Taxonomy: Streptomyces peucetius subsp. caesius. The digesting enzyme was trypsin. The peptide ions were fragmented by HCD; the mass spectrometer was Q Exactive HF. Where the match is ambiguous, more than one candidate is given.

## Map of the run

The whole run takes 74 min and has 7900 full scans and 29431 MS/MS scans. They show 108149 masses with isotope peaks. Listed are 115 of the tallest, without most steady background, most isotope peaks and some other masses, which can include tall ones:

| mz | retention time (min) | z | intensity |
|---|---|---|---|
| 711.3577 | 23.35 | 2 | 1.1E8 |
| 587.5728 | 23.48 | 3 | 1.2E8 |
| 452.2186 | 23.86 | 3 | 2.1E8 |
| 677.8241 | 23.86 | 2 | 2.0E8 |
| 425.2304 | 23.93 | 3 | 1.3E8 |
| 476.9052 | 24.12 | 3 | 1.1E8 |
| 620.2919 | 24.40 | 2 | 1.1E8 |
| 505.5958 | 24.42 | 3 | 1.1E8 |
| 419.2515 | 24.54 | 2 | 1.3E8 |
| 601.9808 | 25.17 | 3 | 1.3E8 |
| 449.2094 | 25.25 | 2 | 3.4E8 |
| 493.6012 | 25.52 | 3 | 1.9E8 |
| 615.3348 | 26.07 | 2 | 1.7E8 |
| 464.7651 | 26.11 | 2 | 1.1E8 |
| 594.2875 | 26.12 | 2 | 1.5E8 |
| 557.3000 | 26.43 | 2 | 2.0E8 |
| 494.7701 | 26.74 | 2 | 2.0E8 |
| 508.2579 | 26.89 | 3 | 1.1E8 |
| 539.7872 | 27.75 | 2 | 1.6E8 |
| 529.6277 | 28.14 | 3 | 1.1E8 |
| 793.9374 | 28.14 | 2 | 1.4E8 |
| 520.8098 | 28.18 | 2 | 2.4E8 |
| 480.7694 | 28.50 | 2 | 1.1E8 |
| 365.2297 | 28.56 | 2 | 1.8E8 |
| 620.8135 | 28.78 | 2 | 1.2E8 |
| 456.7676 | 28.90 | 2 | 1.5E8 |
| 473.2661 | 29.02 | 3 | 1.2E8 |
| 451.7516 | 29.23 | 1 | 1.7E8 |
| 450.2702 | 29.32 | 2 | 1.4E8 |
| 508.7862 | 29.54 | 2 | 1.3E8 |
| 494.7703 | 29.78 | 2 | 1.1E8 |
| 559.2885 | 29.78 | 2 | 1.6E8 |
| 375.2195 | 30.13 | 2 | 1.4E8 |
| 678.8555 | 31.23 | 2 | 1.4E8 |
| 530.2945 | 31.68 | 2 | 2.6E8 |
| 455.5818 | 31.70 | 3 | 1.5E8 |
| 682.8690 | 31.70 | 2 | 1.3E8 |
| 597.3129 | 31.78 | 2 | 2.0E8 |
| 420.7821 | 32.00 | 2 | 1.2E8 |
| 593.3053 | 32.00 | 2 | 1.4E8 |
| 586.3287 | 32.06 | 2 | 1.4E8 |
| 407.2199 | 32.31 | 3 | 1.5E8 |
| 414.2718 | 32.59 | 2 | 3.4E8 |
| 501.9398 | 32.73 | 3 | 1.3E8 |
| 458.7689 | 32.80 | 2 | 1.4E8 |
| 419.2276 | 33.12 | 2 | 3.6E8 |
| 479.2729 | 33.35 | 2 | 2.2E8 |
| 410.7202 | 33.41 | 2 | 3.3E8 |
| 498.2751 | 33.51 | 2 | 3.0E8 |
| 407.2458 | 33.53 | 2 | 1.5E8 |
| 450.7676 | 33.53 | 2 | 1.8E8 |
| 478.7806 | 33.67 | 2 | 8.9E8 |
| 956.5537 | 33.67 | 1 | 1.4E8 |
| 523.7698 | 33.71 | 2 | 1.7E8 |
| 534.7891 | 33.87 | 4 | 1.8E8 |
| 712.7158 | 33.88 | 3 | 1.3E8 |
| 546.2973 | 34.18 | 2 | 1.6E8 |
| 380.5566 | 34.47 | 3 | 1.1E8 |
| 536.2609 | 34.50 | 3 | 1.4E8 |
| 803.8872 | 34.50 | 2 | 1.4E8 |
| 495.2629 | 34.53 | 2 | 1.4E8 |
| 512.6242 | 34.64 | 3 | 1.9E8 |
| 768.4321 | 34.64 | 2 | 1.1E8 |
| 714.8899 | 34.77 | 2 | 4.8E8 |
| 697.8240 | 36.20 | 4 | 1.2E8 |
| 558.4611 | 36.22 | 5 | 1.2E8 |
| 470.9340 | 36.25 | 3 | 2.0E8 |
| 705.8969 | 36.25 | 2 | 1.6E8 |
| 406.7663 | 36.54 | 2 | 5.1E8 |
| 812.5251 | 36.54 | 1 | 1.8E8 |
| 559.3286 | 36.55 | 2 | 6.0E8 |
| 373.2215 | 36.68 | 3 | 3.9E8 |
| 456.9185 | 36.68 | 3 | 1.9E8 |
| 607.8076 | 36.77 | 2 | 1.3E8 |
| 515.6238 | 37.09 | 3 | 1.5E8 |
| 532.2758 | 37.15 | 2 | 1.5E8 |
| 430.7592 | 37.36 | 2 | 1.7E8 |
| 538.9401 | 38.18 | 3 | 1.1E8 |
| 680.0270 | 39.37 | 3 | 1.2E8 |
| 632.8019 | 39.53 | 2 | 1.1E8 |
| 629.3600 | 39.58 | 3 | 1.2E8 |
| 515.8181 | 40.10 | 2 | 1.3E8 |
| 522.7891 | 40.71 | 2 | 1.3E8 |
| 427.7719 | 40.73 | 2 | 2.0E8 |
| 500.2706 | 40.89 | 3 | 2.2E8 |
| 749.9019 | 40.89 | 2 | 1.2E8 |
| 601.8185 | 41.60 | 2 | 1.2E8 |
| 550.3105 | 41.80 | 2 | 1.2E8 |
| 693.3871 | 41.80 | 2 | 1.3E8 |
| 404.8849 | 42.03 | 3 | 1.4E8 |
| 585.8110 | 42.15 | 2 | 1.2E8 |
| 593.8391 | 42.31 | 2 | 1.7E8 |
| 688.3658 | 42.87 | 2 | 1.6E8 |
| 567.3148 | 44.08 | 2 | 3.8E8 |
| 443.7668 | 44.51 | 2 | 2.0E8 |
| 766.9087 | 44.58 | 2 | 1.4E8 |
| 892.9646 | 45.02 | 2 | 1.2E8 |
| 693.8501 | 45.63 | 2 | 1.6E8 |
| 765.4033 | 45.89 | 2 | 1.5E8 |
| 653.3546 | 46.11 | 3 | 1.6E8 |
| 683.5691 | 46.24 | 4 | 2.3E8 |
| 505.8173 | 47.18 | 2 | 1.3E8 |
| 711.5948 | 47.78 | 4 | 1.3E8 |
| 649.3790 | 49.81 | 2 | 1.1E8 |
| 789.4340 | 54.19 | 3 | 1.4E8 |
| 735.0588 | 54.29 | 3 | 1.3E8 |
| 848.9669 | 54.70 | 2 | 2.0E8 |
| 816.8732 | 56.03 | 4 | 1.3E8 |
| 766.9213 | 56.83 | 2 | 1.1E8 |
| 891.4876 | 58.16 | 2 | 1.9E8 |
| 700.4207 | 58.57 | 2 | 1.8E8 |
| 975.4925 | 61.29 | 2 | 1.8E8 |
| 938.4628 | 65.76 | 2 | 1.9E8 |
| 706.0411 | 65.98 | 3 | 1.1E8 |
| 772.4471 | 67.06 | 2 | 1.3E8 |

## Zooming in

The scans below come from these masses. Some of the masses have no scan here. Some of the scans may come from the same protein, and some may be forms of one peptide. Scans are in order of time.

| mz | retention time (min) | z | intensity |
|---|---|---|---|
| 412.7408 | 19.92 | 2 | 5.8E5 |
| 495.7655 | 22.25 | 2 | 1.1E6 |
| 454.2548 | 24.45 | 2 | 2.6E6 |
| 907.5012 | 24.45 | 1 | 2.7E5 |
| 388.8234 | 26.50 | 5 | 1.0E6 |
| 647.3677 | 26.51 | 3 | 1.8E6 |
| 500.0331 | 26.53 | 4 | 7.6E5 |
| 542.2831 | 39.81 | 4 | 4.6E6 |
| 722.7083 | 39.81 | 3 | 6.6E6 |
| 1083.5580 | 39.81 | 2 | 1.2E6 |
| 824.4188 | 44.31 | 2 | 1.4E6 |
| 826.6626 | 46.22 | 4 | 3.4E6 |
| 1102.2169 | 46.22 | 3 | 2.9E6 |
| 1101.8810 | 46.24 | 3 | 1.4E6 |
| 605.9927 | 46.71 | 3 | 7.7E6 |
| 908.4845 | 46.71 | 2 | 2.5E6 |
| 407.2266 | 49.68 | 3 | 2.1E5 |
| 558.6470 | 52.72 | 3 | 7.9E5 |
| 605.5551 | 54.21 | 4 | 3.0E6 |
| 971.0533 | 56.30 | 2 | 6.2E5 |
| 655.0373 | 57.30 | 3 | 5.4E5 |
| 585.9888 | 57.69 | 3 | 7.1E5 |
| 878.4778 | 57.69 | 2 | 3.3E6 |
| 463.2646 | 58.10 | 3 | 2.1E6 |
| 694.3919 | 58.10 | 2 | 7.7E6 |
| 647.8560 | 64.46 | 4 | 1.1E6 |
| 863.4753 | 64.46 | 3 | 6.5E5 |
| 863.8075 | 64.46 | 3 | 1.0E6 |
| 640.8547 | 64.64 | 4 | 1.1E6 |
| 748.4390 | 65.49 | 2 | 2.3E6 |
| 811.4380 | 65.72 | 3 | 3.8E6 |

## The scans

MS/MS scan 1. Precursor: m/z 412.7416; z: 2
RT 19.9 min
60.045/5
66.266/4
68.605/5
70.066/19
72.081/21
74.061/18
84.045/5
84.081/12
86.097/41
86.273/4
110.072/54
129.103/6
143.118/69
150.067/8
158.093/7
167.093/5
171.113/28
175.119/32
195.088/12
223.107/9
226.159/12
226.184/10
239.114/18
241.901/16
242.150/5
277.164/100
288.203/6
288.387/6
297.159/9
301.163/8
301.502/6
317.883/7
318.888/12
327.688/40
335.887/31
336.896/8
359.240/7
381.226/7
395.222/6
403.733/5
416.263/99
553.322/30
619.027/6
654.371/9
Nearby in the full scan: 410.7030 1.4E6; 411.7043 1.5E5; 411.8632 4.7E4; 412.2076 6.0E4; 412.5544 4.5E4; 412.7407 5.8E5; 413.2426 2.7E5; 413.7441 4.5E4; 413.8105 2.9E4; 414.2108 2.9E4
Ions assigned: {"175.119": "y1 +R", "288.203": "y2 +L", "359.240": "y3 +A", "416.263": "y4 +G", "553.322": "y5 +H", "277.164": "y5++", "654.371": "y6 +T", "327.688": "y6++", "171.113": "b2 +GL", "158.093": "y1-NH3", "143.118": "a2", "403.733": "precursor-H2O++", "167.093": "internal HG-CO", "195.088": "internal HG", "239.114": "internal TH", "242.150": "internal GAL", "74.061": "T immonium", "86.097": "L/I immonium", "110.072": "H immonium"}
Peptide matches:
* GLTHGALR 99%

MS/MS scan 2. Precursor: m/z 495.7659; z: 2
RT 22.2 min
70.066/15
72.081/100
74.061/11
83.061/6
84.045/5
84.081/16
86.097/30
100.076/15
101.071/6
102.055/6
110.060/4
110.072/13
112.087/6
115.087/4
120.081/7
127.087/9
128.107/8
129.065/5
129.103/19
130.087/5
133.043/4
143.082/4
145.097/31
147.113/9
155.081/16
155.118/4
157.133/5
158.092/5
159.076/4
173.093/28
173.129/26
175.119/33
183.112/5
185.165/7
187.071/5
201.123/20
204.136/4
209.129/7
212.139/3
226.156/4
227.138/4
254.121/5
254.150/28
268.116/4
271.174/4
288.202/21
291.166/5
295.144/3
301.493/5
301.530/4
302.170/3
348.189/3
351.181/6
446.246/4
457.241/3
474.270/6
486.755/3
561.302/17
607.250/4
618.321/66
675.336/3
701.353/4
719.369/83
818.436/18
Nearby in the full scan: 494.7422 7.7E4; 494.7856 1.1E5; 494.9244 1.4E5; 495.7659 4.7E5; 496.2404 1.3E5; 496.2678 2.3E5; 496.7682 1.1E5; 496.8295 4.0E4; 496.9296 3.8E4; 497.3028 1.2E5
Ions assigned: {"175.119": "y1 +R", "288.202": "y2 +L", "474.270": "y4 +GE", "561.302": "y5 +S", "618.321": "y6 +G", "719.369": "y7 +T", "818.436": "y8 +V", "173.093": "b2 +AT", "158.092": "y1-NH3", "271.174": "y2-NH3", "457.241": "y4-NH3", "701.353": "y7-H2O", "351.181": "y7-H2O++", "155.081": "b2-H2O", "254.150": "b3-H2O", "145.097": "a2", "486.755": "precursor-H2O++", "159.076": "internal TG", "173.129": "internal TV-CO", "183.112": "internal TV-H2O", "187.071": "internal GE", "201.123": "internal TV", "302.170": "internal TVT", "72.081": "V immonium", "74.061": "T immonium", "84.045": "E-H2O immonium", "86.097": "L/I immonium", "102.055": "E immonium", "112.087": "R-NH3 immonium"}
Peptide matches:
* ATVTGSGELR 99%

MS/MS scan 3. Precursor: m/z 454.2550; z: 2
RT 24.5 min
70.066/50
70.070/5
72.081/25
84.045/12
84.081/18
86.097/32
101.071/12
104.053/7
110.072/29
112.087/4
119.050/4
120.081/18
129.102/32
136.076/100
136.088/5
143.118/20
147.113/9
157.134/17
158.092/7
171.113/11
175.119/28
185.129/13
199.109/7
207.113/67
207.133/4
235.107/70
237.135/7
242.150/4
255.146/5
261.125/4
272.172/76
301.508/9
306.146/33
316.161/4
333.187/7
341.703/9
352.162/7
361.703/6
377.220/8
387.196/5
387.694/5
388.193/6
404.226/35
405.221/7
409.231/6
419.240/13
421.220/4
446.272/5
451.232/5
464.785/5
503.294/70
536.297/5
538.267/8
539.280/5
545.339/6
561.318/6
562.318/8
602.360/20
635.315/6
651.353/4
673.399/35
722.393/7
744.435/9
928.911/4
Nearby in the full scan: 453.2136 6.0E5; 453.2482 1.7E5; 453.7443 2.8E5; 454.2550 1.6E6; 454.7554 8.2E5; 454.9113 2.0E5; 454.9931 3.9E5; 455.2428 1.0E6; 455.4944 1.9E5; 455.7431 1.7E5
Ions assigned: {"175.119": "y1 +R", "333.187": "y3 +TG", "404.226": "y4 +A", "503.294": "y5 +V", "602.360": "y6 +V", "673.399": "y7 +A", "744.435": "y8 +A", "235.107": "b2 +YA", "306.146": "b3 +A", "158.092": "y1-NH3", "316.161": "y3-NH3", "207.113": "a2", "143.118": "internal AV-CO", "171.113": "internal AV", "242.150": "internal AAV", "72.081": "V immonium", "112.087": "R-NH3 immonium", "136.076": "Y immonium"}
Peptide matches:
* YAAVVATGR 99%

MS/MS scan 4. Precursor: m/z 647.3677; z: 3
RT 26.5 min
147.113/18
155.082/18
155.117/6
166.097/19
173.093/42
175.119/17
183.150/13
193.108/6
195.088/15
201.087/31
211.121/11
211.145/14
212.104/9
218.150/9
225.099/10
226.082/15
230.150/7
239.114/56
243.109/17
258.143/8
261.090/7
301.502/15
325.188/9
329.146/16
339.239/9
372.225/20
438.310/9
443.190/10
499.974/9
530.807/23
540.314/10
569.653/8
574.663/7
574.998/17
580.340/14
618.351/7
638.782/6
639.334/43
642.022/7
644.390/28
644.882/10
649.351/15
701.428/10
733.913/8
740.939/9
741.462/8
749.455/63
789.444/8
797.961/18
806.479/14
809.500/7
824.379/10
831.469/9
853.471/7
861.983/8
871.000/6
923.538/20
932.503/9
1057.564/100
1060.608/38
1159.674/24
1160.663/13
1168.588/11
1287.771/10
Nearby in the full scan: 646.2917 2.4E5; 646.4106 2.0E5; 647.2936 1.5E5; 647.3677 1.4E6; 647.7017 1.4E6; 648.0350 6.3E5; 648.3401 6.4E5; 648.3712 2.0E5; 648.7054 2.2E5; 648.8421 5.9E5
Ions assigned: {"147.113": "y1 +K", "218.150": "y2 +A", "372.225": "y4 +PG", "540.314": "y6 +PA", "809.500": "y8 +LR", "923.538": "y9 +N", "1060.608": "y10 +H", "530.807": "y10++", "1159.674": "y11 +V", "580.340": "y11++", "1287.771": "y12 +K", "644.390": "y12++", "749.455": "y14++ +PL", "806.479": "y15++ +N", "201.087": "b2 +AE", "329.146": "b3 +Q", "443.190": "b4 +N", "861.983": "b16++", "258.143": "y3-NH3", "740.939": "y14-NH3++", "797.961": "y15-NH3++", "853.471": "b16-NH3++", "173.093": "a2", "155.082": "internal PG", "183.150": "internal PL-CO", "211.145": "internal PL", "212.104": "internal NP", "243.109": "internal QN", "325.188": "internal NPL", "339.239": "internal PLK", "438.310": "internal PLKV"}
Peptide matches:
* AEQNPLKVHNLRPAPGAK 99%

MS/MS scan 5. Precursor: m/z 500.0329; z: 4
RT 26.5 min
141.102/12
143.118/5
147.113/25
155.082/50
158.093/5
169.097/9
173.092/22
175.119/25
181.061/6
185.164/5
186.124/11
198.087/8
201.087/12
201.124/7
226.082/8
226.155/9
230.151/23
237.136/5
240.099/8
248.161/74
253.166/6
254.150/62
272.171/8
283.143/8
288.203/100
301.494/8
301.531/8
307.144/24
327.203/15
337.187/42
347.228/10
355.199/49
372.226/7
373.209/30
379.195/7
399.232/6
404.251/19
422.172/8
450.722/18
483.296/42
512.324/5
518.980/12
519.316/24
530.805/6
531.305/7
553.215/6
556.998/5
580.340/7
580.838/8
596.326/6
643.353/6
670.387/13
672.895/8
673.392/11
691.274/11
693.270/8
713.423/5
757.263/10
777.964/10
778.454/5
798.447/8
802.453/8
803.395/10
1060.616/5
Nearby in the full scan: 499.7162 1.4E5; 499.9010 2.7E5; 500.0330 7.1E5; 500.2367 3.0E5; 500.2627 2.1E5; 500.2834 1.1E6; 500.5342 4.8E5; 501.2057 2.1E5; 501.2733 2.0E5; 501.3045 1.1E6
Ions assigned: {"147.113": "y1 +K", "372.226": "y4 +PGA", "1060.616": "y10", "530.805": "y10++", "580.340": "y11++ +V", "672.895": "y12++ +K(cam)", "777.964": "y14++ +PL", "518.980": "y14+++", "556.998": "y15+++ +N", "201.087": "b2 +AE", "201.124": "y2-NH3", "355.199": "y4-NH3", "173.092": "a2", "531.305": "y10++ M+1", "580.838": "y11++ M+1", "673.392": "y12++ M+1"}
Peptide matches:
* AEQNPLK(cam)VHNLRPAPGAK 40%

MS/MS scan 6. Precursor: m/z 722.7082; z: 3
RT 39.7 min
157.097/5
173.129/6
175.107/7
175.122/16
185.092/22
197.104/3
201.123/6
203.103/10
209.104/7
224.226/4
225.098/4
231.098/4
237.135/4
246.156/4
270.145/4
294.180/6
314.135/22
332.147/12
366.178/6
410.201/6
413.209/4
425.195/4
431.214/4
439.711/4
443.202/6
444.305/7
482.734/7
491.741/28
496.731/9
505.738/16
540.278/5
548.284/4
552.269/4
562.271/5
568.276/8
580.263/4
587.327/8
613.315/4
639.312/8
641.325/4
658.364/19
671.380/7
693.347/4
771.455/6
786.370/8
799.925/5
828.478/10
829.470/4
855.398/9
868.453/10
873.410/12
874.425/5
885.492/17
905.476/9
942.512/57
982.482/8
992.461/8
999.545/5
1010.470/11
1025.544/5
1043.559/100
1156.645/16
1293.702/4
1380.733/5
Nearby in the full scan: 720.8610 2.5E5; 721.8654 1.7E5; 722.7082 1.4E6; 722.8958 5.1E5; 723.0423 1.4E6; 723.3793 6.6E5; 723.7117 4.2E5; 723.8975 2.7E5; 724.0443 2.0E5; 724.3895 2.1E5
Ions assigned: {"175.122": "y1 +R", "246.156": "y2 +A", "587.327": "y5 +NNL", "658.364": "y6 +A", "771.455": "y7 +L", "828.478": "y8 +G", "885.492": "y9 +G", "942.512": "y10 +G", "1043.559": "y11 +T", "1156.645": "y12 +I", "1293.702": "y13 +H", "1380.733": "y14 +S", "799.925": "y16++ +AF", "868.453": "y17++ +H", "203.103": "b2 +TT", "332.147": "b3 +E", "431.214": "b4 +V", "568.276": "b5 +H", "639.312": "b6 +A", "873.410": "b8 +FS", "1010.470": "b9 +H", "505.738": "b9++", "1025.544": "y11-H2O", "185.092": "b2-H2O", "314.135": "b3-H2O", "855.398": "b8-H2O", "992.461": "b9-H2O", "496.731": "b9-H2O++", "175.107": "a2", "540.278": "a5", "982.482": "a9", "197.104": "internal SH-CO", "209.104": "internal HA", "225.098": "internal SH", "231.098": "internal TE", "237.135": "internal VH", "366.178": "internal EVH", "443.202": "internal HAFS"}
Peptide matches:
* TTEVHAFSHITGGGLANNLAR 99%

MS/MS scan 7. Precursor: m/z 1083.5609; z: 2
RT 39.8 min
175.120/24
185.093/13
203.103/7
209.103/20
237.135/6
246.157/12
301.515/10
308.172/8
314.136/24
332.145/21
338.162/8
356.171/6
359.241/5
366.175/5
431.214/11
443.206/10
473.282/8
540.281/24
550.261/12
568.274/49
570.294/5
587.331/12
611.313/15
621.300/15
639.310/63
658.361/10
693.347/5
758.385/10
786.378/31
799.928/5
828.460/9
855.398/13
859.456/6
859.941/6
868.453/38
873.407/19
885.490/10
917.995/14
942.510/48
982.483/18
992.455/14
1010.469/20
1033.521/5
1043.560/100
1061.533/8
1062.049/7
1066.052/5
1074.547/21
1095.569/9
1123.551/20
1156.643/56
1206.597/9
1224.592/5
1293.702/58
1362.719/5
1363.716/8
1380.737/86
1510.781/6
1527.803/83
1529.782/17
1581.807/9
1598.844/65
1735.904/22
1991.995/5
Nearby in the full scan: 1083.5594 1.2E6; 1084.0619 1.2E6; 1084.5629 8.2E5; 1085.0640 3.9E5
Same neutral mass as scan 6, in a different charge state and at about the same time. Recurring here: that scan's y9, y10, y11, y12, y13, y14, y16++ and y17++.
Ions assigned: {"175.120": "y1 +R", "246.157": "y2 +A", "359.241": "y3 +L", "473.282": "y4 +N", "587.331": "y5 +N", "658.361": "y6 +A", "828.460": "y8 +GL", "885.490": "y9 +G", "942.510": "y10 +G", "1043.560": "y11 +T", "1156.643": "y12 +I", "1293.702": "y13 +H", "1380.737": "y14 +S", "1527.803": "y15 +F", "1598.844": "y16 +A", "799.928": "y16++", "1735.904": "y17 +H", "868.453": "y17++", "917.995": "y18++ +V", "203.103": "b2 +TT", "332.145": "b3 +E", "431.214": "b4 +V", "568.274": "b5 +H", "639.310": "b6 +A", "786.378": "b7 +F", "873.407": "b8 +S", "1010.469": "b9 +H", "1123.551": "b10 +I", "1224.592": "b11 +T", "1991.995": "b20", "570.294": "y5-NH3", "1362.719": "y14-H2O", "1363.716": "y14-NH3", "1510.781": "y15-NH3", "1581.807": "y16-NH3", "859.456": "y17-H2O++", "859.941": "y17-NH3++", "185.093": "b2-H2O", "314.136": "b3-H2O", "550.261": "b5-H2O", "621.300": "b6-H2O", "855.398": "b8-H2O", "992.455": "b9-H2O", "1206.597": "b11-H2O", "540.281": "a5", "611.313": "a6", "758.385": "a7", "1074.547": "precursor-H2O++", "209.103": "internal HA", "237.135": "internal VH", "308.172": "internal VHA", "356.171": "internal HAF", "366.175": "internal EVH", "443.206": "internal HAFS"}
Peptide matches:
* TTEVHAFSHITGGGLANNLAR 99%

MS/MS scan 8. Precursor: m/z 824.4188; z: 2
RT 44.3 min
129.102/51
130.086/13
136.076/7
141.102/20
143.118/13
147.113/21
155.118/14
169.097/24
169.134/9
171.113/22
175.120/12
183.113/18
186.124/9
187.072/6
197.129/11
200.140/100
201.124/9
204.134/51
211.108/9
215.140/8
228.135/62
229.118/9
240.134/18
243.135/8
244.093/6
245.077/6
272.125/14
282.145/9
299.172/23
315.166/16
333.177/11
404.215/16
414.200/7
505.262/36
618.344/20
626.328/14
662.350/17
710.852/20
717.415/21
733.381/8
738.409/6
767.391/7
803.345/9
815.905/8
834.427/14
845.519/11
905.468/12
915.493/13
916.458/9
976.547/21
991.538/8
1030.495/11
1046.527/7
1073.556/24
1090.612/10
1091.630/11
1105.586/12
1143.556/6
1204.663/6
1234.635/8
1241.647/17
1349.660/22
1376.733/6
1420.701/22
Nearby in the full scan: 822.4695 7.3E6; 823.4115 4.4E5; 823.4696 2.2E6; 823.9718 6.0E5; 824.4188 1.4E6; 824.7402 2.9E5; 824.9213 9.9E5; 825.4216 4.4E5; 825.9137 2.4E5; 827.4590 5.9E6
Ions assigned: {"147.113": "y1 +K", "204.134": "y2 +G", "333.177": "y3 +E", "404.215": "y4 +A", "505.262": "y5 +T", "618.344": "y6 +I", "717.415": "y7 +V", "976.547": "y9 +MK", "1105.586": "y10 +E", "1234.635": "y11 +E", "1349.660": "y12 +D", "1420.701": "y13 +A", "710.852": "y13++", "767.391": "y14++ +L", "228.135": "b2 +NL", "299.172": "b3 +A", "414.200": "b4 +D", "1030.495": "b9", "129.102": "y1-H2O", "130.086": "y1-NH3", "186.124": "y2-H2O", "315.166": "y3-H2O", "211.108": "b2-NH3", "282.145": "b3-NH3", "200.140": "a2", "815.905": "precursor-NH3++", "187.072": "internal AD", "197.129": "internal IT-H2O", "215.140": "internal IT", "245.077": "internal DE"}
Peptide matches:
* NLADEEMKVITAEGK 99%
Apparently also in the isolation window: ELVETWSEQGAPAPAATAGTVTER, charge 3, m/z 824.41; its peaks: y1 175.120, b2 243.135, y6 662.350, y7 733.381, y8 834.427, y9 905.468, y11 1073.556, y13 1241.647

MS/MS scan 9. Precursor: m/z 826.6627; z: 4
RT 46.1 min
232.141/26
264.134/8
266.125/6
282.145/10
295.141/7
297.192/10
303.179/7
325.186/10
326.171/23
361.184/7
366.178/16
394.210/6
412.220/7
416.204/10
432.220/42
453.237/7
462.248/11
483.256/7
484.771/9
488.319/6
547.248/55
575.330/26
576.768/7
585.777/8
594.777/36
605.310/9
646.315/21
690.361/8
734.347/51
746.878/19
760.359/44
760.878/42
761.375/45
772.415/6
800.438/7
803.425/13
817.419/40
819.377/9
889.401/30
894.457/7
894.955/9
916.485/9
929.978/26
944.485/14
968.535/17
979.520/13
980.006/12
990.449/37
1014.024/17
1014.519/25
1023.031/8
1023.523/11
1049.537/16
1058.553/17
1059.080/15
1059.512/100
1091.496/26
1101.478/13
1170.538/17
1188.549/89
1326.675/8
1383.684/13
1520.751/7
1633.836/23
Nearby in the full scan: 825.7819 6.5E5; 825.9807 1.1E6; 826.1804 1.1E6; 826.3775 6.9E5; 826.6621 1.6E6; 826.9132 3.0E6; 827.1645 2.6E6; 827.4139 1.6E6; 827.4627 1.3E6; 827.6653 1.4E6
Ions assigned: {"232.141": "y2 +GR", "361.184": "y3 +E", "432.220": "y4 +A", "547.248": "y5 +D", "646.315": "y6 +V", "760.359": "y7 +N", "889.401": "y8 +E", "990.449": "y9 +T", "1091.496": "y10 +T", "1188.549": "y11 +P", "594.777": "y11++", "605.310": "b5", "734.347": "b6 +E", "416.204": "b7++ +P", "944.485": "b8 +L", "1059.512": "b9 +D", "1326.675": "b12 +PVA", "1383.684": "b13 +G", "1520.751": "b14 +H", "760.878": "b14++", "1633.836": "b15 +I", "817.419": "b15++", "894.457": "b17++ +PG", "929.978": "b18++ +A", "979.520": "b19++ +V", "1023.031": "b20++ +S", "1058.553": "b21++ +A", "1170.538": "y11-H2O", "585.777": "y11-H2O++", "1014.024": "b20-H2O++", "1014.519": "b20-NH3++", "1049.537": "b21-H2O++", "916.485": "a8", "266.125": "internal AGH", "325.186": "internal PVAG", "326.171": "internal VEP", "412.220": "internal PGAVS", "462.248": "internal PVAGH", "483.256": "internal PGAVSA", "575.330": "internal PVAGHI", "761.375": "b14++ M+1", "894.955": "b17++ M+1"}
Peptide matches:
* YRGEVEPLDPVAGHIPGAVSAPTTENVDAEGR 99%

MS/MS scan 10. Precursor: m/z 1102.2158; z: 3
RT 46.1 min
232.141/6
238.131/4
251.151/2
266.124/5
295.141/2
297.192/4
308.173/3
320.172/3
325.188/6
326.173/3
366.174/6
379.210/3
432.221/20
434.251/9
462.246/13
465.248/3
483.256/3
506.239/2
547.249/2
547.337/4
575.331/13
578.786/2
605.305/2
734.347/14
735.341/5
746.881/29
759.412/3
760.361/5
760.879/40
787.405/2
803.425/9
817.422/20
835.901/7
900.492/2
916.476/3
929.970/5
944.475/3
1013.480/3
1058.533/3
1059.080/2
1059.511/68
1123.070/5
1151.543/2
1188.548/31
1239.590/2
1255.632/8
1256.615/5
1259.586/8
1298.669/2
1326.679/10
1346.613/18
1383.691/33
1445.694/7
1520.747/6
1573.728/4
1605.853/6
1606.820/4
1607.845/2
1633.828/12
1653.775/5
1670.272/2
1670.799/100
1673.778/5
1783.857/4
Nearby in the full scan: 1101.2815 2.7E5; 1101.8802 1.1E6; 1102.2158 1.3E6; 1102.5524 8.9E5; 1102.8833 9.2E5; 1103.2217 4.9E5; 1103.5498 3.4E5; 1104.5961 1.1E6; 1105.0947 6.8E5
Ions assigned: {"232.141": "y2 +GR", "432.221": "y4 +AE", "547.249": "y5 +D", "760.361": "y7 +NV", "1188.548": "y11", "1259.586": "y12 +A", "1346.613": "y13 +S", "1445.694": "y14 +V", "1573.728": "y16 +GA", "1670.799": "y17 +P", "835.901": "y17++", "1123.070": "y23++", "320.172": "b2 +YR", "506.239": "b4 +GE", "605.305": "b5 +V", "734.347": "b6 +E", "944.475": "b8 +PL", "1059.511": "b9 +D", "578.786": "b10++ +P", "1255.632": "b11 +V", "1326.679": "b12 +A", "1383.691": "b13 +G", "1520.747": "b14 +H", "760.879": "b14++", "1633.828": "b15 +I", "817.422": "b15++", "929.970": "b18++ +PGA", "1058.533": "b21++ +VSA", "1653.775": "y17-NH3", "1298.669": "a12", "251.151": "internal HI", "266.124": "internal AGH", "308.173": "internal GHI", "325.188": "internal PVAG", "326.173": "internal VEP", "379.210": "internal AGHI", "462.246": "internal PVAGH", "483.256": "internal PGAVSA", "575.331": "internal PVAGHI"}
Peptide matches:
* YRGEVEPLDPVAGHIPGAVSAPTTENVDAEGR with an M+1 precursor 99%

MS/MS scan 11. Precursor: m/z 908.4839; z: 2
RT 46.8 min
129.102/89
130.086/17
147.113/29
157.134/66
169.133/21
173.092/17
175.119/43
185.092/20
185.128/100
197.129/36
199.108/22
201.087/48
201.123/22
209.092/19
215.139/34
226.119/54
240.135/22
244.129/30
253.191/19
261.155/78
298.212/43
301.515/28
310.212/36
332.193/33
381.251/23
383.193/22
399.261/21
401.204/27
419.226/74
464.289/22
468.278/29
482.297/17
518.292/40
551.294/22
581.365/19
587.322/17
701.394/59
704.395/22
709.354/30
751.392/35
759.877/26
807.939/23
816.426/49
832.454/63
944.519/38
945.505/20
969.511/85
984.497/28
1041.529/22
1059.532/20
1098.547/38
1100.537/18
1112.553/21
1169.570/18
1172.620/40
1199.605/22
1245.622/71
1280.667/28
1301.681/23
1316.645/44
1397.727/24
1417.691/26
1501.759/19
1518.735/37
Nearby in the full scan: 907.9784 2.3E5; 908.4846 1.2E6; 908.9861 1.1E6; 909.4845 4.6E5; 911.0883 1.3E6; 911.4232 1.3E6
Ions assigned: {"147.113": "y1 +K", "261.155": "y2 +N", "332.193": "y3 +A", "419.226": "y4 +S", "518.292": "y5 +V", "704.395": "y7 +SV", "832.454": "y9 +GA", "969.511": "y10 +H", "1098.547": "y11 +E", "1245.622": "y12 +F", "1316.645": "y13 +A", "1417.691": "y14 +T", "709.354": "y14++", "1518.735": "y15 +T", "759.877": "y15++", "816.426": "y16++ +I", "185.128": "b2 +AL", "298.212": "b3 +I", "399.261": "b4 +T", "984.497": "b9", "1041.529": "b10 +G", "1112.553": "b11 +A", "1199.605": "b12 +S", "1397.727": "b14 +VV", "129.102": "y1-H2O", "130.086": "y1-NH3", "244.129": "y2-NH3", "381.251": "b4-H2O", "482.297": "b5-H2O", "1280.667": "b13-H2O", "157.134": "a2", "173.092": "internal TA", "197.129": "internal IT-H2O", "215.139": "internal IT"}
Peptide matches:
* ALITTAFEHGASVVSANK 99%

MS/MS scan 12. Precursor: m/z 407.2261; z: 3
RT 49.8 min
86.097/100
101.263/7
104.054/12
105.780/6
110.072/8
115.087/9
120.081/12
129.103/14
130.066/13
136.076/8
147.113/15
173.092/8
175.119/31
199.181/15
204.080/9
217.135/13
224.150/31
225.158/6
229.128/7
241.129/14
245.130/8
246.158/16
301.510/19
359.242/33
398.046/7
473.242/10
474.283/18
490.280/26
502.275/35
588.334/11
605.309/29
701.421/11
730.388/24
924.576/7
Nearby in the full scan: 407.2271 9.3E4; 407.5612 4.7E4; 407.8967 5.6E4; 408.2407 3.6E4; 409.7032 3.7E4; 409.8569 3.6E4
Ions assigned: {"175.119": "y1 +R", "246.158": "y2 +A", "359.242": "y3 +L", "490.280": "y4 +M", "605.309": "y5 +D", "502.275": "b4", "730.388": "b6 +LD", "229.128": "y2-NH3", "473.242": "y8-NH3++", "241.129": "b2-NH3", "474.283": "a4", "217.135": "internal PF-CO", "245.130": "internal PF", "86.097": "L/I immonium", "104.054": "M immonium", "120.081": "F immonium"}
Peptide matches:
* TRPFLDMLAR 99%

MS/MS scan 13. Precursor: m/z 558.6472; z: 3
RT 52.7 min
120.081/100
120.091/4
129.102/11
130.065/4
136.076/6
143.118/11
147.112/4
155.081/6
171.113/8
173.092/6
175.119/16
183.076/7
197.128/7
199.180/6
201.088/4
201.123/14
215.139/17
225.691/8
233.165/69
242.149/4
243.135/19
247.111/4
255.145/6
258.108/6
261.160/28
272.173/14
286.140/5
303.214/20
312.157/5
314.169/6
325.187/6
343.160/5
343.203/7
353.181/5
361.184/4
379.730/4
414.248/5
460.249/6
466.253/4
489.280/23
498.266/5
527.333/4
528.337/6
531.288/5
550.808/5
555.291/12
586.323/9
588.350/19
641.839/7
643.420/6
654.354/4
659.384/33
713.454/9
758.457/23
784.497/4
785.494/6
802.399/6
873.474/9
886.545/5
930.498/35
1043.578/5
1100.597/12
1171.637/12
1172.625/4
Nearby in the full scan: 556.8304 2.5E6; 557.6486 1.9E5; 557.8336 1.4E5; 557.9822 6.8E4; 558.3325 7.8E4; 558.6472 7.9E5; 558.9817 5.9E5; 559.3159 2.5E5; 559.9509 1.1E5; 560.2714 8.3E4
Ions assigned: {"147.112": "y1 +K", "303.214": "y2 +R", "489.280": "y4 +AD", "588.350": "y5 +V", "659.384": "y6 +A", "758.457": "y7 +V", "379.730": "y7++", "873.474": "y8 +D", "930.498": "y9 +G", "1043.578": "y10 +L", "1100.597": "y11 +G", "550.808": "y11++", "1171.637": "y12 +A", "586.323": "y12++", "261.160": "b2 +FL", "129.102": "y1-H2O", "641.839": "y13-H2O++", "233.165": "a2", "143.118": "internal GL-CO", "171.113": "internal GL", "173.092": "internal EA-CO", "183.076": "internal EA-H2O", "201.088": "internal EA", "215.139": "internal LE-CO", "242.149": "internal AGL", "243.135": "internal LE", "258.108": "internal EAG", "286.140": "internal LGD", "314.169": "internal LEA", "343.160": "internal GLGD", "120.081": "F immonium"}
Peptide matches:
* FLLEAGLGDVAVADRK 99%

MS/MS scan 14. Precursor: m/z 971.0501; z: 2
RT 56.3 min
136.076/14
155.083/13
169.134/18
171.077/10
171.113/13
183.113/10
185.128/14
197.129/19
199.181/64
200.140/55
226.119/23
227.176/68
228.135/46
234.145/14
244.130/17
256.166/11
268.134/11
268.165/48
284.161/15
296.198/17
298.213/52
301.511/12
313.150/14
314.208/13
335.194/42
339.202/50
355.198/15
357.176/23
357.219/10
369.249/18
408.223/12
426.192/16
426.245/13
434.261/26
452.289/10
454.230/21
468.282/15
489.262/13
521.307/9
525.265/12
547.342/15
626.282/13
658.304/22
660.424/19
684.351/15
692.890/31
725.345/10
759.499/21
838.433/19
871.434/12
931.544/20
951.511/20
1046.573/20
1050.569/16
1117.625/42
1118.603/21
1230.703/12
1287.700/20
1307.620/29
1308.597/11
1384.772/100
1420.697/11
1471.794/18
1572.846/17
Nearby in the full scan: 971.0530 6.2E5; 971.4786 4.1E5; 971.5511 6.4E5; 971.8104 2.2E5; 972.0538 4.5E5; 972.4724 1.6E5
Ions assigned: {"234.145": "y2 +SK", "335.194": "y3 +T", "434.261": "y4 +V", "547.342": "y5 +L", "660.424": "y6 +L", "759.499": "y7 +V", "931.544": "y9 +GD", "1046.573": "y10 +D", "1117.625": "y11 +A", "1230.703": "y12 +L", "1287.700": "y13 +G", "1384.772": "y14 +P", "692.890": "y14++", "1471.794": "y15 +S", "1572.846": "y16 +T", "227.176": "b2 +LI", "298.213": "b3 +A", "369.249": "b4 +A", "452.289": "b5-H2O", "199.181": "a2", "155.083": "internal PG", "171.113": "internal GL", "185.128": "internal IA", "226.119": "internal AAT-H2O", "244.130": "internal AAT", "256.166": "internal IAA", "268.165": "internal PGL", "296.198": "internal LVT-H2O", "314.208": "internal LVT", "339.202": "internal PGLA", "355.198": "internal SPGL", "357.176": "internal ATSP", "454.230": "internal PGLAD"}
Peptide matches:
* LIAATSPGLADGDVLLVTSK 99%

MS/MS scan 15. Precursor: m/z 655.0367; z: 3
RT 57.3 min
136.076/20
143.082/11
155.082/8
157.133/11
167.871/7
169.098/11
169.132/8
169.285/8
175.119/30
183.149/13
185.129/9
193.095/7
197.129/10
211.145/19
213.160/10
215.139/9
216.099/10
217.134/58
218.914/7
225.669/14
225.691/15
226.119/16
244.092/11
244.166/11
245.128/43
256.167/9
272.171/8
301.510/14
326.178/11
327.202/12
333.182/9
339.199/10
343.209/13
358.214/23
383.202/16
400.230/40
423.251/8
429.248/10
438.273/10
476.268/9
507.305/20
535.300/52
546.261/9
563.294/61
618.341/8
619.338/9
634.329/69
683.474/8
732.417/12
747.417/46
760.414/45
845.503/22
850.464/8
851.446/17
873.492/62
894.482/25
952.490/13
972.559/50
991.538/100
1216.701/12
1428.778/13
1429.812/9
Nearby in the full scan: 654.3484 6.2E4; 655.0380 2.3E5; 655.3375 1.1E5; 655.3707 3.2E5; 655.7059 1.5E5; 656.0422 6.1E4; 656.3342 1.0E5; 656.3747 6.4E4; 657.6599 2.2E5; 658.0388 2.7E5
Ions assigned: {"175.119": "y1 +R", "343.209": "y3 +PA", "400.230": "y4 +G", "563.294": "y5 +Y", "634.329": "y6 +A", "747.417": "y7 +L", "894.482": "y8 +F", "991.538": "y9 +P", "143.082": "b2 +AA", "256.167": "b3 +L", "327.202": "b4 +A", "535.300": "b6 +AH", "760.414": "b8 +PQ", "873.492": "b9 +I", "972.559": "b10 +V", "1216.701": "b12 +PF", "326.178": "y3-NH3", "383.202": "y4-NH3", "546.261": "y5-NH3", "850.464": "b17-H2O++", "507.305": "a6", "732.417": "a8", "845.503": "a9", "155.082": "internal GP", "157.133": "internal AL-CO", "169.098": "internal PA", "169.132": "internal VP-CO", "185.129": "internal AL", "197.129": "internal VP", "213.160": "internal IV", "217.134": "internal PF-CO", "226.119": "internal PQ", "245.128": "internal PF", "358.214": "internal PFL", "429.248": "internal PFLA", "438.273": "internal PQIV", "136.076": "Y immonium"}
Peptide matches:
* AALAAHPQIVPFLAYGPAR 99%

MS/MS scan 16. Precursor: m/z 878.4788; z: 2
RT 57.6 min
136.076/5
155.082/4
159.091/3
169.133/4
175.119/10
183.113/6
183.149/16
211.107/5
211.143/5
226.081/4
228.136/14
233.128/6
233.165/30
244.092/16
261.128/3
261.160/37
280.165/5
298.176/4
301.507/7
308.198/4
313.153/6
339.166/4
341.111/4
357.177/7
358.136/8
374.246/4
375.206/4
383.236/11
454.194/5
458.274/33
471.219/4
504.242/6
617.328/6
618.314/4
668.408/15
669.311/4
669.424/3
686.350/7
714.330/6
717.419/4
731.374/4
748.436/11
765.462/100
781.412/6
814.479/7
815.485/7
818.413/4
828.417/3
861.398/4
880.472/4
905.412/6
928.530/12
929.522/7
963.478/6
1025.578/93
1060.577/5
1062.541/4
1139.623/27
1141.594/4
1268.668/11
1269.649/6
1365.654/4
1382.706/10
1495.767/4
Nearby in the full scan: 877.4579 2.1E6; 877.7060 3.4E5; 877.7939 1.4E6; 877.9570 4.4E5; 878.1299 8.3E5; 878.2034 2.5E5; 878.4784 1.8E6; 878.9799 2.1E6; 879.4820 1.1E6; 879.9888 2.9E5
Ions assigned: {"175.119": "y1 +R", "458.274": "y4 +PSV", "668.408": "y6 +PL", "765.462": "y7 +P", "383.236": "y7++", "928.530": "y8 +Y", "1025.578": "y9 +P", "1139.623": "y10 +N", "1268.668": "y11 +E", "1382.706": "y12 +N", "261.160": "b2 +LF", "374.246": "b3 +L", "617.328": "b5 +NE", "731.374": "b6 +N", "828.417": "b7 +P", "748.436": "y7-NH3", "233.165": "a2", "183.149": "internal PL-CO", "211.143": "internal PL", "226.081": "internal NE-H2O", "228.136": "internal LN", "244.092": "internal NE", "280.165": "internal LPS-H2O", "298.176": "internal LPS", "308.198": "internal PPL", "339.166": "internal LNE-H2O", "357.177": "internal LNE", "358.136": "internal NEN", "471.219": "internal LNEN", "504.242": "internal FLNE", "136.076": "Y immonium"}
Peptide matches:
* LFLNENPYPPLPSVR 99%

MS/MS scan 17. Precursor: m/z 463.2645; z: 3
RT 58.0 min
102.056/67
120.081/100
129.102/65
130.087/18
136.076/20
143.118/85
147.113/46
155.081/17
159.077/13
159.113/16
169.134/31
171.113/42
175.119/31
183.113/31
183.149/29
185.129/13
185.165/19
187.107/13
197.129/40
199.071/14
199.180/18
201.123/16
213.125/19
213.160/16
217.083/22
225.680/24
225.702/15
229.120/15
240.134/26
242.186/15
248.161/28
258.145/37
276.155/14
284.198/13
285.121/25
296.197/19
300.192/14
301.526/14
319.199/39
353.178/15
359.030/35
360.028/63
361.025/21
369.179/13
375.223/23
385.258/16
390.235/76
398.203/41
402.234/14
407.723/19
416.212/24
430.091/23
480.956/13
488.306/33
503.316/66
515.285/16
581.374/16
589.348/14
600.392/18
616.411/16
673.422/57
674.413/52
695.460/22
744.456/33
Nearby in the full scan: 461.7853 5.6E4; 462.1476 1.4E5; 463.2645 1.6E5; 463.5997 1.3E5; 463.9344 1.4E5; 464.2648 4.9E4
Ions assigned: {"147.113": "y1 +K", "248.161": "y2 +T", "319.199": "y3 +A", "390.235": "y4 +A", "503.316": "y5 +L", "616.411": "y6 +L", "673.422": "y7 +G", "744.456": "y8 +A", "258.145": "b3 +SGL", "416.212": "b5 +SA", "515.285": "b6 +V", "129.102": "y1-H2O", "130.087": "y1-NH3", "187.107": "y4-NH3++", "300.192": "y6-NH3++", "240.134": "b3-H2O", "398.203": "b5-H2O", "284.198": "internal GLL", "102.056": "E immonium"}
Peptide matches:
* SGLSAVEAGLLAATK 99%

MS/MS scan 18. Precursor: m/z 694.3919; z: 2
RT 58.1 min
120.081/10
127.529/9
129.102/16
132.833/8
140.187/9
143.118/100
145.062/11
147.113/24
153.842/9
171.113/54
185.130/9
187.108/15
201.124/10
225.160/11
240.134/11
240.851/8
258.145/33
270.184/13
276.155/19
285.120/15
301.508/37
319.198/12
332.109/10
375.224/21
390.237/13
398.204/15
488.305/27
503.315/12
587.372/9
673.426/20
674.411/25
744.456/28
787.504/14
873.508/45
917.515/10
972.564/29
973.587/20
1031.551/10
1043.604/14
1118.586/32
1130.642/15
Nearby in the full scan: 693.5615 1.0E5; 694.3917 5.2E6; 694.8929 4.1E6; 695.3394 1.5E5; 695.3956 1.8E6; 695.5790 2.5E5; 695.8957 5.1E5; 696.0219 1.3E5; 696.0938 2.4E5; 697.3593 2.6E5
Same neutral mass as scan 17, in a different charge state and at about the same time. Recurring here: that scan's b3, y1, y3, y4, y5, y7 and y8.
Ions assigned: {"147.113": "y1 +K", "319.198": "y3 +AT", "390.237": "y4 +A", "503.315": "y5 +L", "673.426": "y7 +GL", "744.456": "y8 +A", "873.508": "y9 +E", "972.564": "y10 +V", "1043.604": "y11 +A", "1130.642": "y12 +S", "145.062": "b2 +SG", "258.145": "b3 +L", "129.102": "y1-H2O", "240.134": "b3-H2O", "398.204": "b5-H2O"}
Peptide matches:
* SGLSAVEAGLLAATK 99%

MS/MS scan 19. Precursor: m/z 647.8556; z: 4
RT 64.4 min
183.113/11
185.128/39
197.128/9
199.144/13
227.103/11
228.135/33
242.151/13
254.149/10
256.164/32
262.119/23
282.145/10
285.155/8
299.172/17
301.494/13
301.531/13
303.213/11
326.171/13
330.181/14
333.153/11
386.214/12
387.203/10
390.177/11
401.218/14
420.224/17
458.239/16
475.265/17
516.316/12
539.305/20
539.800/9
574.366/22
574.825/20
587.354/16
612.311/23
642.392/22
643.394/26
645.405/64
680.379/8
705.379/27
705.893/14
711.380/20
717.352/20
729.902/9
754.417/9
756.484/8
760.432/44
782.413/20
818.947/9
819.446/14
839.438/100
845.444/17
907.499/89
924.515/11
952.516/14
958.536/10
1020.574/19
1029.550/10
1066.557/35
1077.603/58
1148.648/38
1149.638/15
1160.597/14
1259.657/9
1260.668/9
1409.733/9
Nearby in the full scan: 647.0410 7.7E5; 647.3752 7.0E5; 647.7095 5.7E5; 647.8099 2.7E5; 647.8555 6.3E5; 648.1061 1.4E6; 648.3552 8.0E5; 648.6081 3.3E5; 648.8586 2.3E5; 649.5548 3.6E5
Ions assigned: {"303.213": "y2 +KR", "574.366": "y5 +SAL", "645.405": "y6 +A", "760.432": "y7 +D", "254.149": "y7+++", "907.499": "y8 +F", "1020.574": "y9 +L", "1077.603": "y10 +G", "539.305": "y10++", "1148.648": "y11 +A", "574.825": "y11++", "1409.733": "y14 +GGF", "705.379": "y14++", "818.947": "y17++ +GGL", "386.214": "b3 +TQR", "612.311": "b5 +PE", "711.380": "b6 +V", "782.413": "b7 +A", "839.438": "b8 +G", "420.224": "b8++", "952.516": "b9 +L", "1066.557": "b11 +GG", "754.417": "a7", "185.128": "internal AL", "227.103": "internal PE", "228.135": "internal VAG", "242.151": "internal AGL", "262.119": "internal GGF", "285.155": "internal GLGG", "299.172": "internal AGLG", "326.171": "internal PEV", "333.153": "internal GGFA", "819.446": "y17++ M+1"}
Peptide matches:
* TQRPEVAGLGGLGGFAGLFDASALKR 99%

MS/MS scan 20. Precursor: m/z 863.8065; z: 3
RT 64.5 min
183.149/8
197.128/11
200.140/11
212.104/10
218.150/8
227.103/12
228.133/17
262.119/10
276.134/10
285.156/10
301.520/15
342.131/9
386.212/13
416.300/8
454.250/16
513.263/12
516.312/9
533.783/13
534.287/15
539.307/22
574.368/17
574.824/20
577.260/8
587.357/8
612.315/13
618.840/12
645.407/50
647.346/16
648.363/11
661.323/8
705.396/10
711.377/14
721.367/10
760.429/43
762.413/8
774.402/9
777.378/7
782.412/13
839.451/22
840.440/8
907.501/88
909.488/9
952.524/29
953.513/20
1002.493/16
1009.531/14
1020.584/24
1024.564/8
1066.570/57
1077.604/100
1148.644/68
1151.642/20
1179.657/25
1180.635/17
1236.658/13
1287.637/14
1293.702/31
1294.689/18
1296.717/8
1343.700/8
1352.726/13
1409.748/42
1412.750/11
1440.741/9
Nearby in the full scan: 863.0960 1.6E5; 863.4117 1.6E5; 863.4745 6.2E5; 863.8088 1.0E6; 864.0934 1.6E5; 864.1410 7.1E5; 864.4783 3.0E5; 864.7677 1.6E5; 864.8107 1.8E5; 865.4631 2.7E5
Ions assigned: {"416.300": "y3 +LKR", "574.368": "y5 +SA", "645.407": "y6 +A", "760.429": "y7 +D", "907.501": "y8 +F", "454.250": "y8++", "1020.584": "y9 +L", "1077.604": "y10 +G", "539.307": "y10++", "1148.644": "y11 +A", "574.824": "y11++", "648.363": "y12++ +F", "1352.726": "y13 +G", "1409.748": "y14 +G", "386.212": "b3 +TQR", "612.315": "b5 +PE", "711.377": "b6 +V", "782.412": "b7 +A", "839.451": "b8 +G", "952.524": "b9 +L", "1009.531": "b10 +G", "1066.570": "b11 +G", "533.783": "b11++", "1179.657": "b12 +L", "1236.658": "b13 +G", "618.840": "b13++", "1293.702": "b14 +G", "647.346": "b14++", "1440.741": "b15 +F", "200.140": "y3-NH3++", "212.104": "b2-H2O", "227.103": "internal PE", "228.133": "internal VAG", "262.119": "internal GGF", "276.134": "internal GFA", "285.156": "internal GLGG", "534.287": "b11++ M+1"}
Peptide matches:
* TQRPEVAGLGGLGGFAGLFDASALKR with an M+1 precursor 99%

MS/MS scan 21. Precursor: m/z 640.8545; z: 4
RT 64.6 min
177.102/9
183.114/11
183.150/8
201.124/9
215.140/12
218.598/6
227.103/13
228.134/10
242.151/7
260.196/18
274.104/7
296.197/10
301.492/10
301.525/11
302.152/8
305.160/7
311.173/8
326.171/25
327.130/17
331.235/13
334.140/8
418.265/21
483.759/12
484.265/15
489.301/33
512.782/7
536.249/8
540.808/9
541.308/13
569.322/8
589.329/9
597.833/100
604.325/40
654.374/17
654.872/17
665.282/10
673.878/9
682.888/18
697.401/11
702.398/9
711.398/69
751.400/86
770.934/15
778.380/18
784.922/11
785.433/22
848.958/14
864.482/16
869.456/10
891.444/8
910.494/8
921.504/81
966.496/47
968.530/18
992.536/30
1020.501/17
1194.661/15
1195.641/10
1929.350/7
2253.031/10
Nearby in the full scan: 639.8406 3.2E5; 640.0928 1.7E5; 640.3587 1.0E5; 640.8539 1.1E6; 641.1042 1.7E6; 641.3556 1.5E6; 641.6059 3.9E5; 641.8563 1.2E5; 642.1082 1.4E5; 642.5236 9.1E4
Ions assigned: {"260.196": "y2 +LK", "331.235": "y3 +A", "418.265": "y4 +S", "489.301": "y5 +A", "604.325": "y6 +D", "751.400": "y7 +F", "864.482": "y8 +L", "921.504": "y9 +G", "992.536": "y10 +A", "910.494": "b8", "484.265": "b9++ +G", "540.808": "b10++ +L", "569.322": "b11++ +G", "1194.661": "b12 +G", "597.833": "b12++", "654.374": "b13++ +L", "682.888": "b14++ +G", "711.398": "b15++ +G", "784.922": "b16++ +F", "848.958": "b18++ +AG", "201.124": "y4-NH3++", "966.496": "y21-H2O++", "589.329": "b12-NH3++", "673.878": "b14-H2O++", "702.398": "b15-H2O++", "227.103": "internal PE", "228.134": "internal VAG", "242.151": "internal AGL", "274.104": "internal DAS", "326.171": "internal PEV", "334.140": "internal FDA", "654.872": "b13++ M+1"}
Peptide matches:
* KTQRPEVAGLGGLGGFAGLFDASALK 99%

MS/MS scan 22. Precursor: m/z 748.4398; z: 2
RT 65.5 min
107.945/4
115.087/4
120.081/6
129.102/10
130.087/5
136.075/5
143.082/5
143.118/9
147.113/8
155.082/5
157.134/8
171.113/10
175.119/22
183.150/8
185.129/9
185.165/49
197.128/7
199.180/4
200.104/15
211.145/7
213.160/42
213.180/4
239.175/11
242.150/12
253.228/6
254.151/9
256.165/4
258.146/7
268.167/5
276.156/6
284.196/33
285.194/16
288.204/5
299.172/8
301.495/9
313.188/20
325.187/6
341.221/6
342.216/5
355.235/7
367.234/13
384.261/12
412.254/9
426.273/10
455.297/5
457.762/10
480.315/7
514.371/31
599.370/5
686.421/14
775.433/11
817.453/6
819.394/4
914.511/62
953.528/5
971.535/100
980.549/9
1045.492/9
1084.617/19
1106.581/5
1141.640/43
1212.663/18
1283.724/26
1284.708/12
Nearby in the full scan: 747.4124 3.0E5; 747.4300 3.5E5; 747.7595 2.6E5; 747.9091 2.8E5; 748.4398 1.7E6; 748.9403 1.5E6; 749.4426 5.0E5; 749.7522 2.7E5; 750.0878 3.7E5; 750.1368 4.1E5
Ions assigned: {"175.119": "y1 +R", "288.204": "y2 +L", "514.371": "y4 +LL", "686.421": "y6 +GD", "817.453": "y7 +M", "914.511": "y8 +P", "457.762": "y8++", "971.535": "y9 +G", "1084.617": "y10 +L", "1141.640": "y11 +G", "1212.663": "y12 +A", "1283.724": "y13 +A", "213.160": "b2 +LV", "284.196": "b3 +A", "355.235": "b4 +A", "412.254": "b5 +G", "384.261": "y3-NH3", "953.528": "y9-H2O", "185.165": "a2", "115.087": "internal AA-CO", "143.082": "internal AA", "143.118": "internal VA-CO", "155.082": "internal GP", "171.113": "internal VA", "200.104": "internal AAG", "242.150": "internal VAA", "268.167": "internal LGP", "299.172": "internal VAAG", "313.188": "internal AAGL", "325.187": "internal GLGP"}
Peptide matches:
* LVAAGLGPMGDLLLR 99%

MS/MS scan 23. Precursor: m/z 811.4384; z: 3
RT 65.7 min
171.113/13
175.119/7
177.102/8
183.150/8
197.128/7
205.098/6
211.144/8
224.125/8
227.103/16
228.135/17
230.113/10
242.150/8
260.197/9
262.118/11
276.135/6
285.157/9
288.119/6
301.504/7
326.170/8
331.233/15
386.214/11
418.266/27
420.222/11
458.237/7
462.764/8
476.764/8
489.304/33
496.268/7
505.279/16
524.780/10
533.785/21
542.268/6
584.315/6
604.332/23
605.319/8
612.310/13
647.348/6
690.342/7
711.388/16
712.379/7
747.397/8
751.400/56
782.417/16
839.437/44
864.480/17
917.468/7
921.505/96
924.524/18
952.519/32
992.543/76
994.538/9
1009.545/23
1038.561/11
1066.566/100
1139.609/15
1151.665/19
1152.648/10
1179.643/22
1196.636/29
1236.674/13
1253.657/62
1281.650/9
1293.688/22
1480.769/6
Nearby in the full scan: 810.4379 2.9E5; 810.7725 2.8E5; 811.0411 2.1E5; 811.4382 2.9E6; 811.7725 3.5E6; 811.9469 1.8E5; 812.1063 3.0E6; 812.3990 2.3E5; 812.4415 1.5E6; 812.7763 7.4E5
Against scan 21, this peptide measures about 128.10 Da lighter. The peaks in common include scan 21's y3, y4, y5, y6, y7, y8, y9 and y10. Moved by the same mass, divided by the ion's charge: that scan's b8 to 782.417 (b7 here), b9++ to 420.222 (b8++ here), b10++ to 476.764 (b9++ here), b11++ to 505.279 (b10++ here), b12 to 1066.566 (b11 here).
Ions assigned: {"260.197": "y2 +LK", "331.233": "y3 +A", "418.266": "y4 +S", "489.304": "y5 +A", "604.332": "y6 +D", "751.400": "y7 +F", "864.480": "y8 +L", "921.505": "y9 +G", "992.543": "y10 +A", "1139.609": "y11 +F", "1196.636": "y12 +G", "1253.657": "y13 +G", "712.379": "y15++ +GL", "1480.769": "y16 +G", "230.113": "b2 +TQ", "386.214": "b3 +R", "612.310": "b5 +PE", "711.388": "b6 +V", "782.417": "b7 +A", "839.437": "b8 +G", "420.222": "b8++", "952.519": "b9 +L", "476.764": "b9++", "1009.545": "b10 +G", "505.279": "b10++", "1066.566": "b11 +G", "533.785": "b11++", "1179.643": "b12 +L", "1236.674": "b13 +G", "1293.688": "b14 +G", "647.348": "b14++", "496.268": "b10-H2O++", "524.780": "b11-H2O++", "747.397": "b16-H2O++", "584.315": "a5", "924.524": "a9", "171.113": "internal VA", "177.102": "internal GF-CO", "205.098": "internal GF", "227.103": "internal PE", "228.135": "internal VAG", "242.150": "internal AGL", "262.118": "internal GGF", "276.135": "internal GFA", "285.157": "internal GLGG", "326.170": "internal PEV"}
Peptide matches:
* TQRPEVAGLGGLGGFAGLFDASALK 99%

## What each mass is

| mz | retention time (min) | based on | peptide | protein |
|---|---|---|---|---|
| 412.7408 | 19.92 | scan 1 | GLTHGALR | - |
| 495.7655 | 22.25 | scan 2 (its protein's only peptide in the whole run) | ATVTGSGELR | Nucleoid-associated protein OGH68_19835 (A0ABY6IL10) (rests on one peptide) |
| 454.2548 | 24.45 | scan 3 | YAAVVATGR | NADP-dependent malic enzyme (A0ABY6IBG4) |
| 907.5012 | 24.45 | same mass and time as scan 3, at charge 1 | YAAVVATGR | NADP-dependent malic enzyme (A0ABY6IBG4) |
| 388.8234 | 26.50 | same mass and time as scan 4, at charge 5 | AEQNPLKVHNLRPAPGAK | - |
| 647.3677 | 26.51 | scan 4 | AEQNPLKVHNLRPAPGAK | - |
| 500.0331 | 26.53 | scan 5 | AEQNPLK(cam)VHNLRPAPGAK (only a guess) | - |
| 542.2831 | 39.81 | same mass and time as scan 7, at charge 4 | TTEVHAFSHITGGGLANNLAR | purM |
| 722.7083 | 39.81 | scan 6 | TTEVHAFSHITGGGLANNLAR | purM |
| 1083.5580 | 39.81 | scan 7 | TTEVHAFSHITGGGLANNLAR | purM |
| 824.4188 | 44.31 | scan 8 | NLADEEMKVITAEGK | - |
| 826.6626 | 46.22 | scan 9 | YRGEVEPLDPVAGHIPGAVSAPTTENVDAEGR | - |
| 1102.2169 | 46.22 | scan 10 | YRGEVEPLDPVAGHIPGAVSAPTTENVDAEGR with an M+1 precursor | - |
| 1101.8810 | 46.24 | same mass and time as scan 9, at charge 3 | YRGEVEPLDPVAGHIPGAVSAPTTENVDAEGR | - |
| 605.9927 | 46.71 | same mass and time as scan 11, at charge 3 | ALITTAFEHGASVVSANK | - |
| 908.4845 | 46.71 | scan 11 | ALITTAFEHGASVVSANK | - |
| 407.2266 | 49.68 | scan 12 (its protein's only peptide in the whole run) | TRPFLDMLAR | tam (rests on one peptide) |
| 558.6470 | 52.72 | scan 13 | FLLEAGLGDVAVADRK | NADP-dependent malic enzyme (A0ABY6IBG4) |
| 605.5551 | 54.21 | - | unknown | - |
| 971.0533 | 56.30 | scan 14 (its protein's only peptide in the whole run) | LIAATSPGLADGDVLLVTSK | fbiB (rests on one peptide) |
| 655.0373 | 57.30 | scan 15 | AALAAHPQIVPFLAYGPAR | - |
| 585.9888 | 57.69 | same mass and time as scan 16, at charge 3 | LFLNENPYPPLPSVR | - |
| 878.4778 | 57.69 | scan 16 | LFLNENPYPPLPSVR | - |
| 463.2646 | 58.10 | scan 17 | SGLSAVEAGLLAATK | - |
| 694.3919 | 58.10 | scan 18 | SGLSAVEAGLLAATK | - |
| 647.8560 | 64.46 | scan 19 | TQRPEVAGLGGLGGFAGLFDASALKR | purM |
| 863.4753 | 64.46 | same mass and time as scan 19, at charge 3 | TQRPEVAGLGGLGGFAGLFDASALKR | purM |
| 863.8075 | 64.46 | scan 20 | TQRPEVAGLGGLGGFAGLFDASALKR with an M+1 precursor | purM |
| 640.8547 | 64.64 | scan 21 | KTQRPEVAGLGGLGGFAGLFDASALK | purM |
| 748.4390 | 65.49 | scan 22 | LVAAGLGPMGDLLLR | - |
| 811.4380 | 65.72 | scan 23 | TQRPEVAGLGGLGGFAGLFDASALK | purM |

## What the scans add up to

- Scans 3 and 13: 2 peptides of NADP-dependent malic enzyme (OGH68_24625, A0ABY6IBG4). These scans cover residues 218-233 and 313-321 of its 403 residues.
- Scans 6, 7, 19, 20, 21 and 23: 4 peptides of Phosphoribosylformylglycinamidine cyclo-ligase (purM, A0ABY6I8B9). These scans cover residues 41-67 and 254-274 of its 367 residues.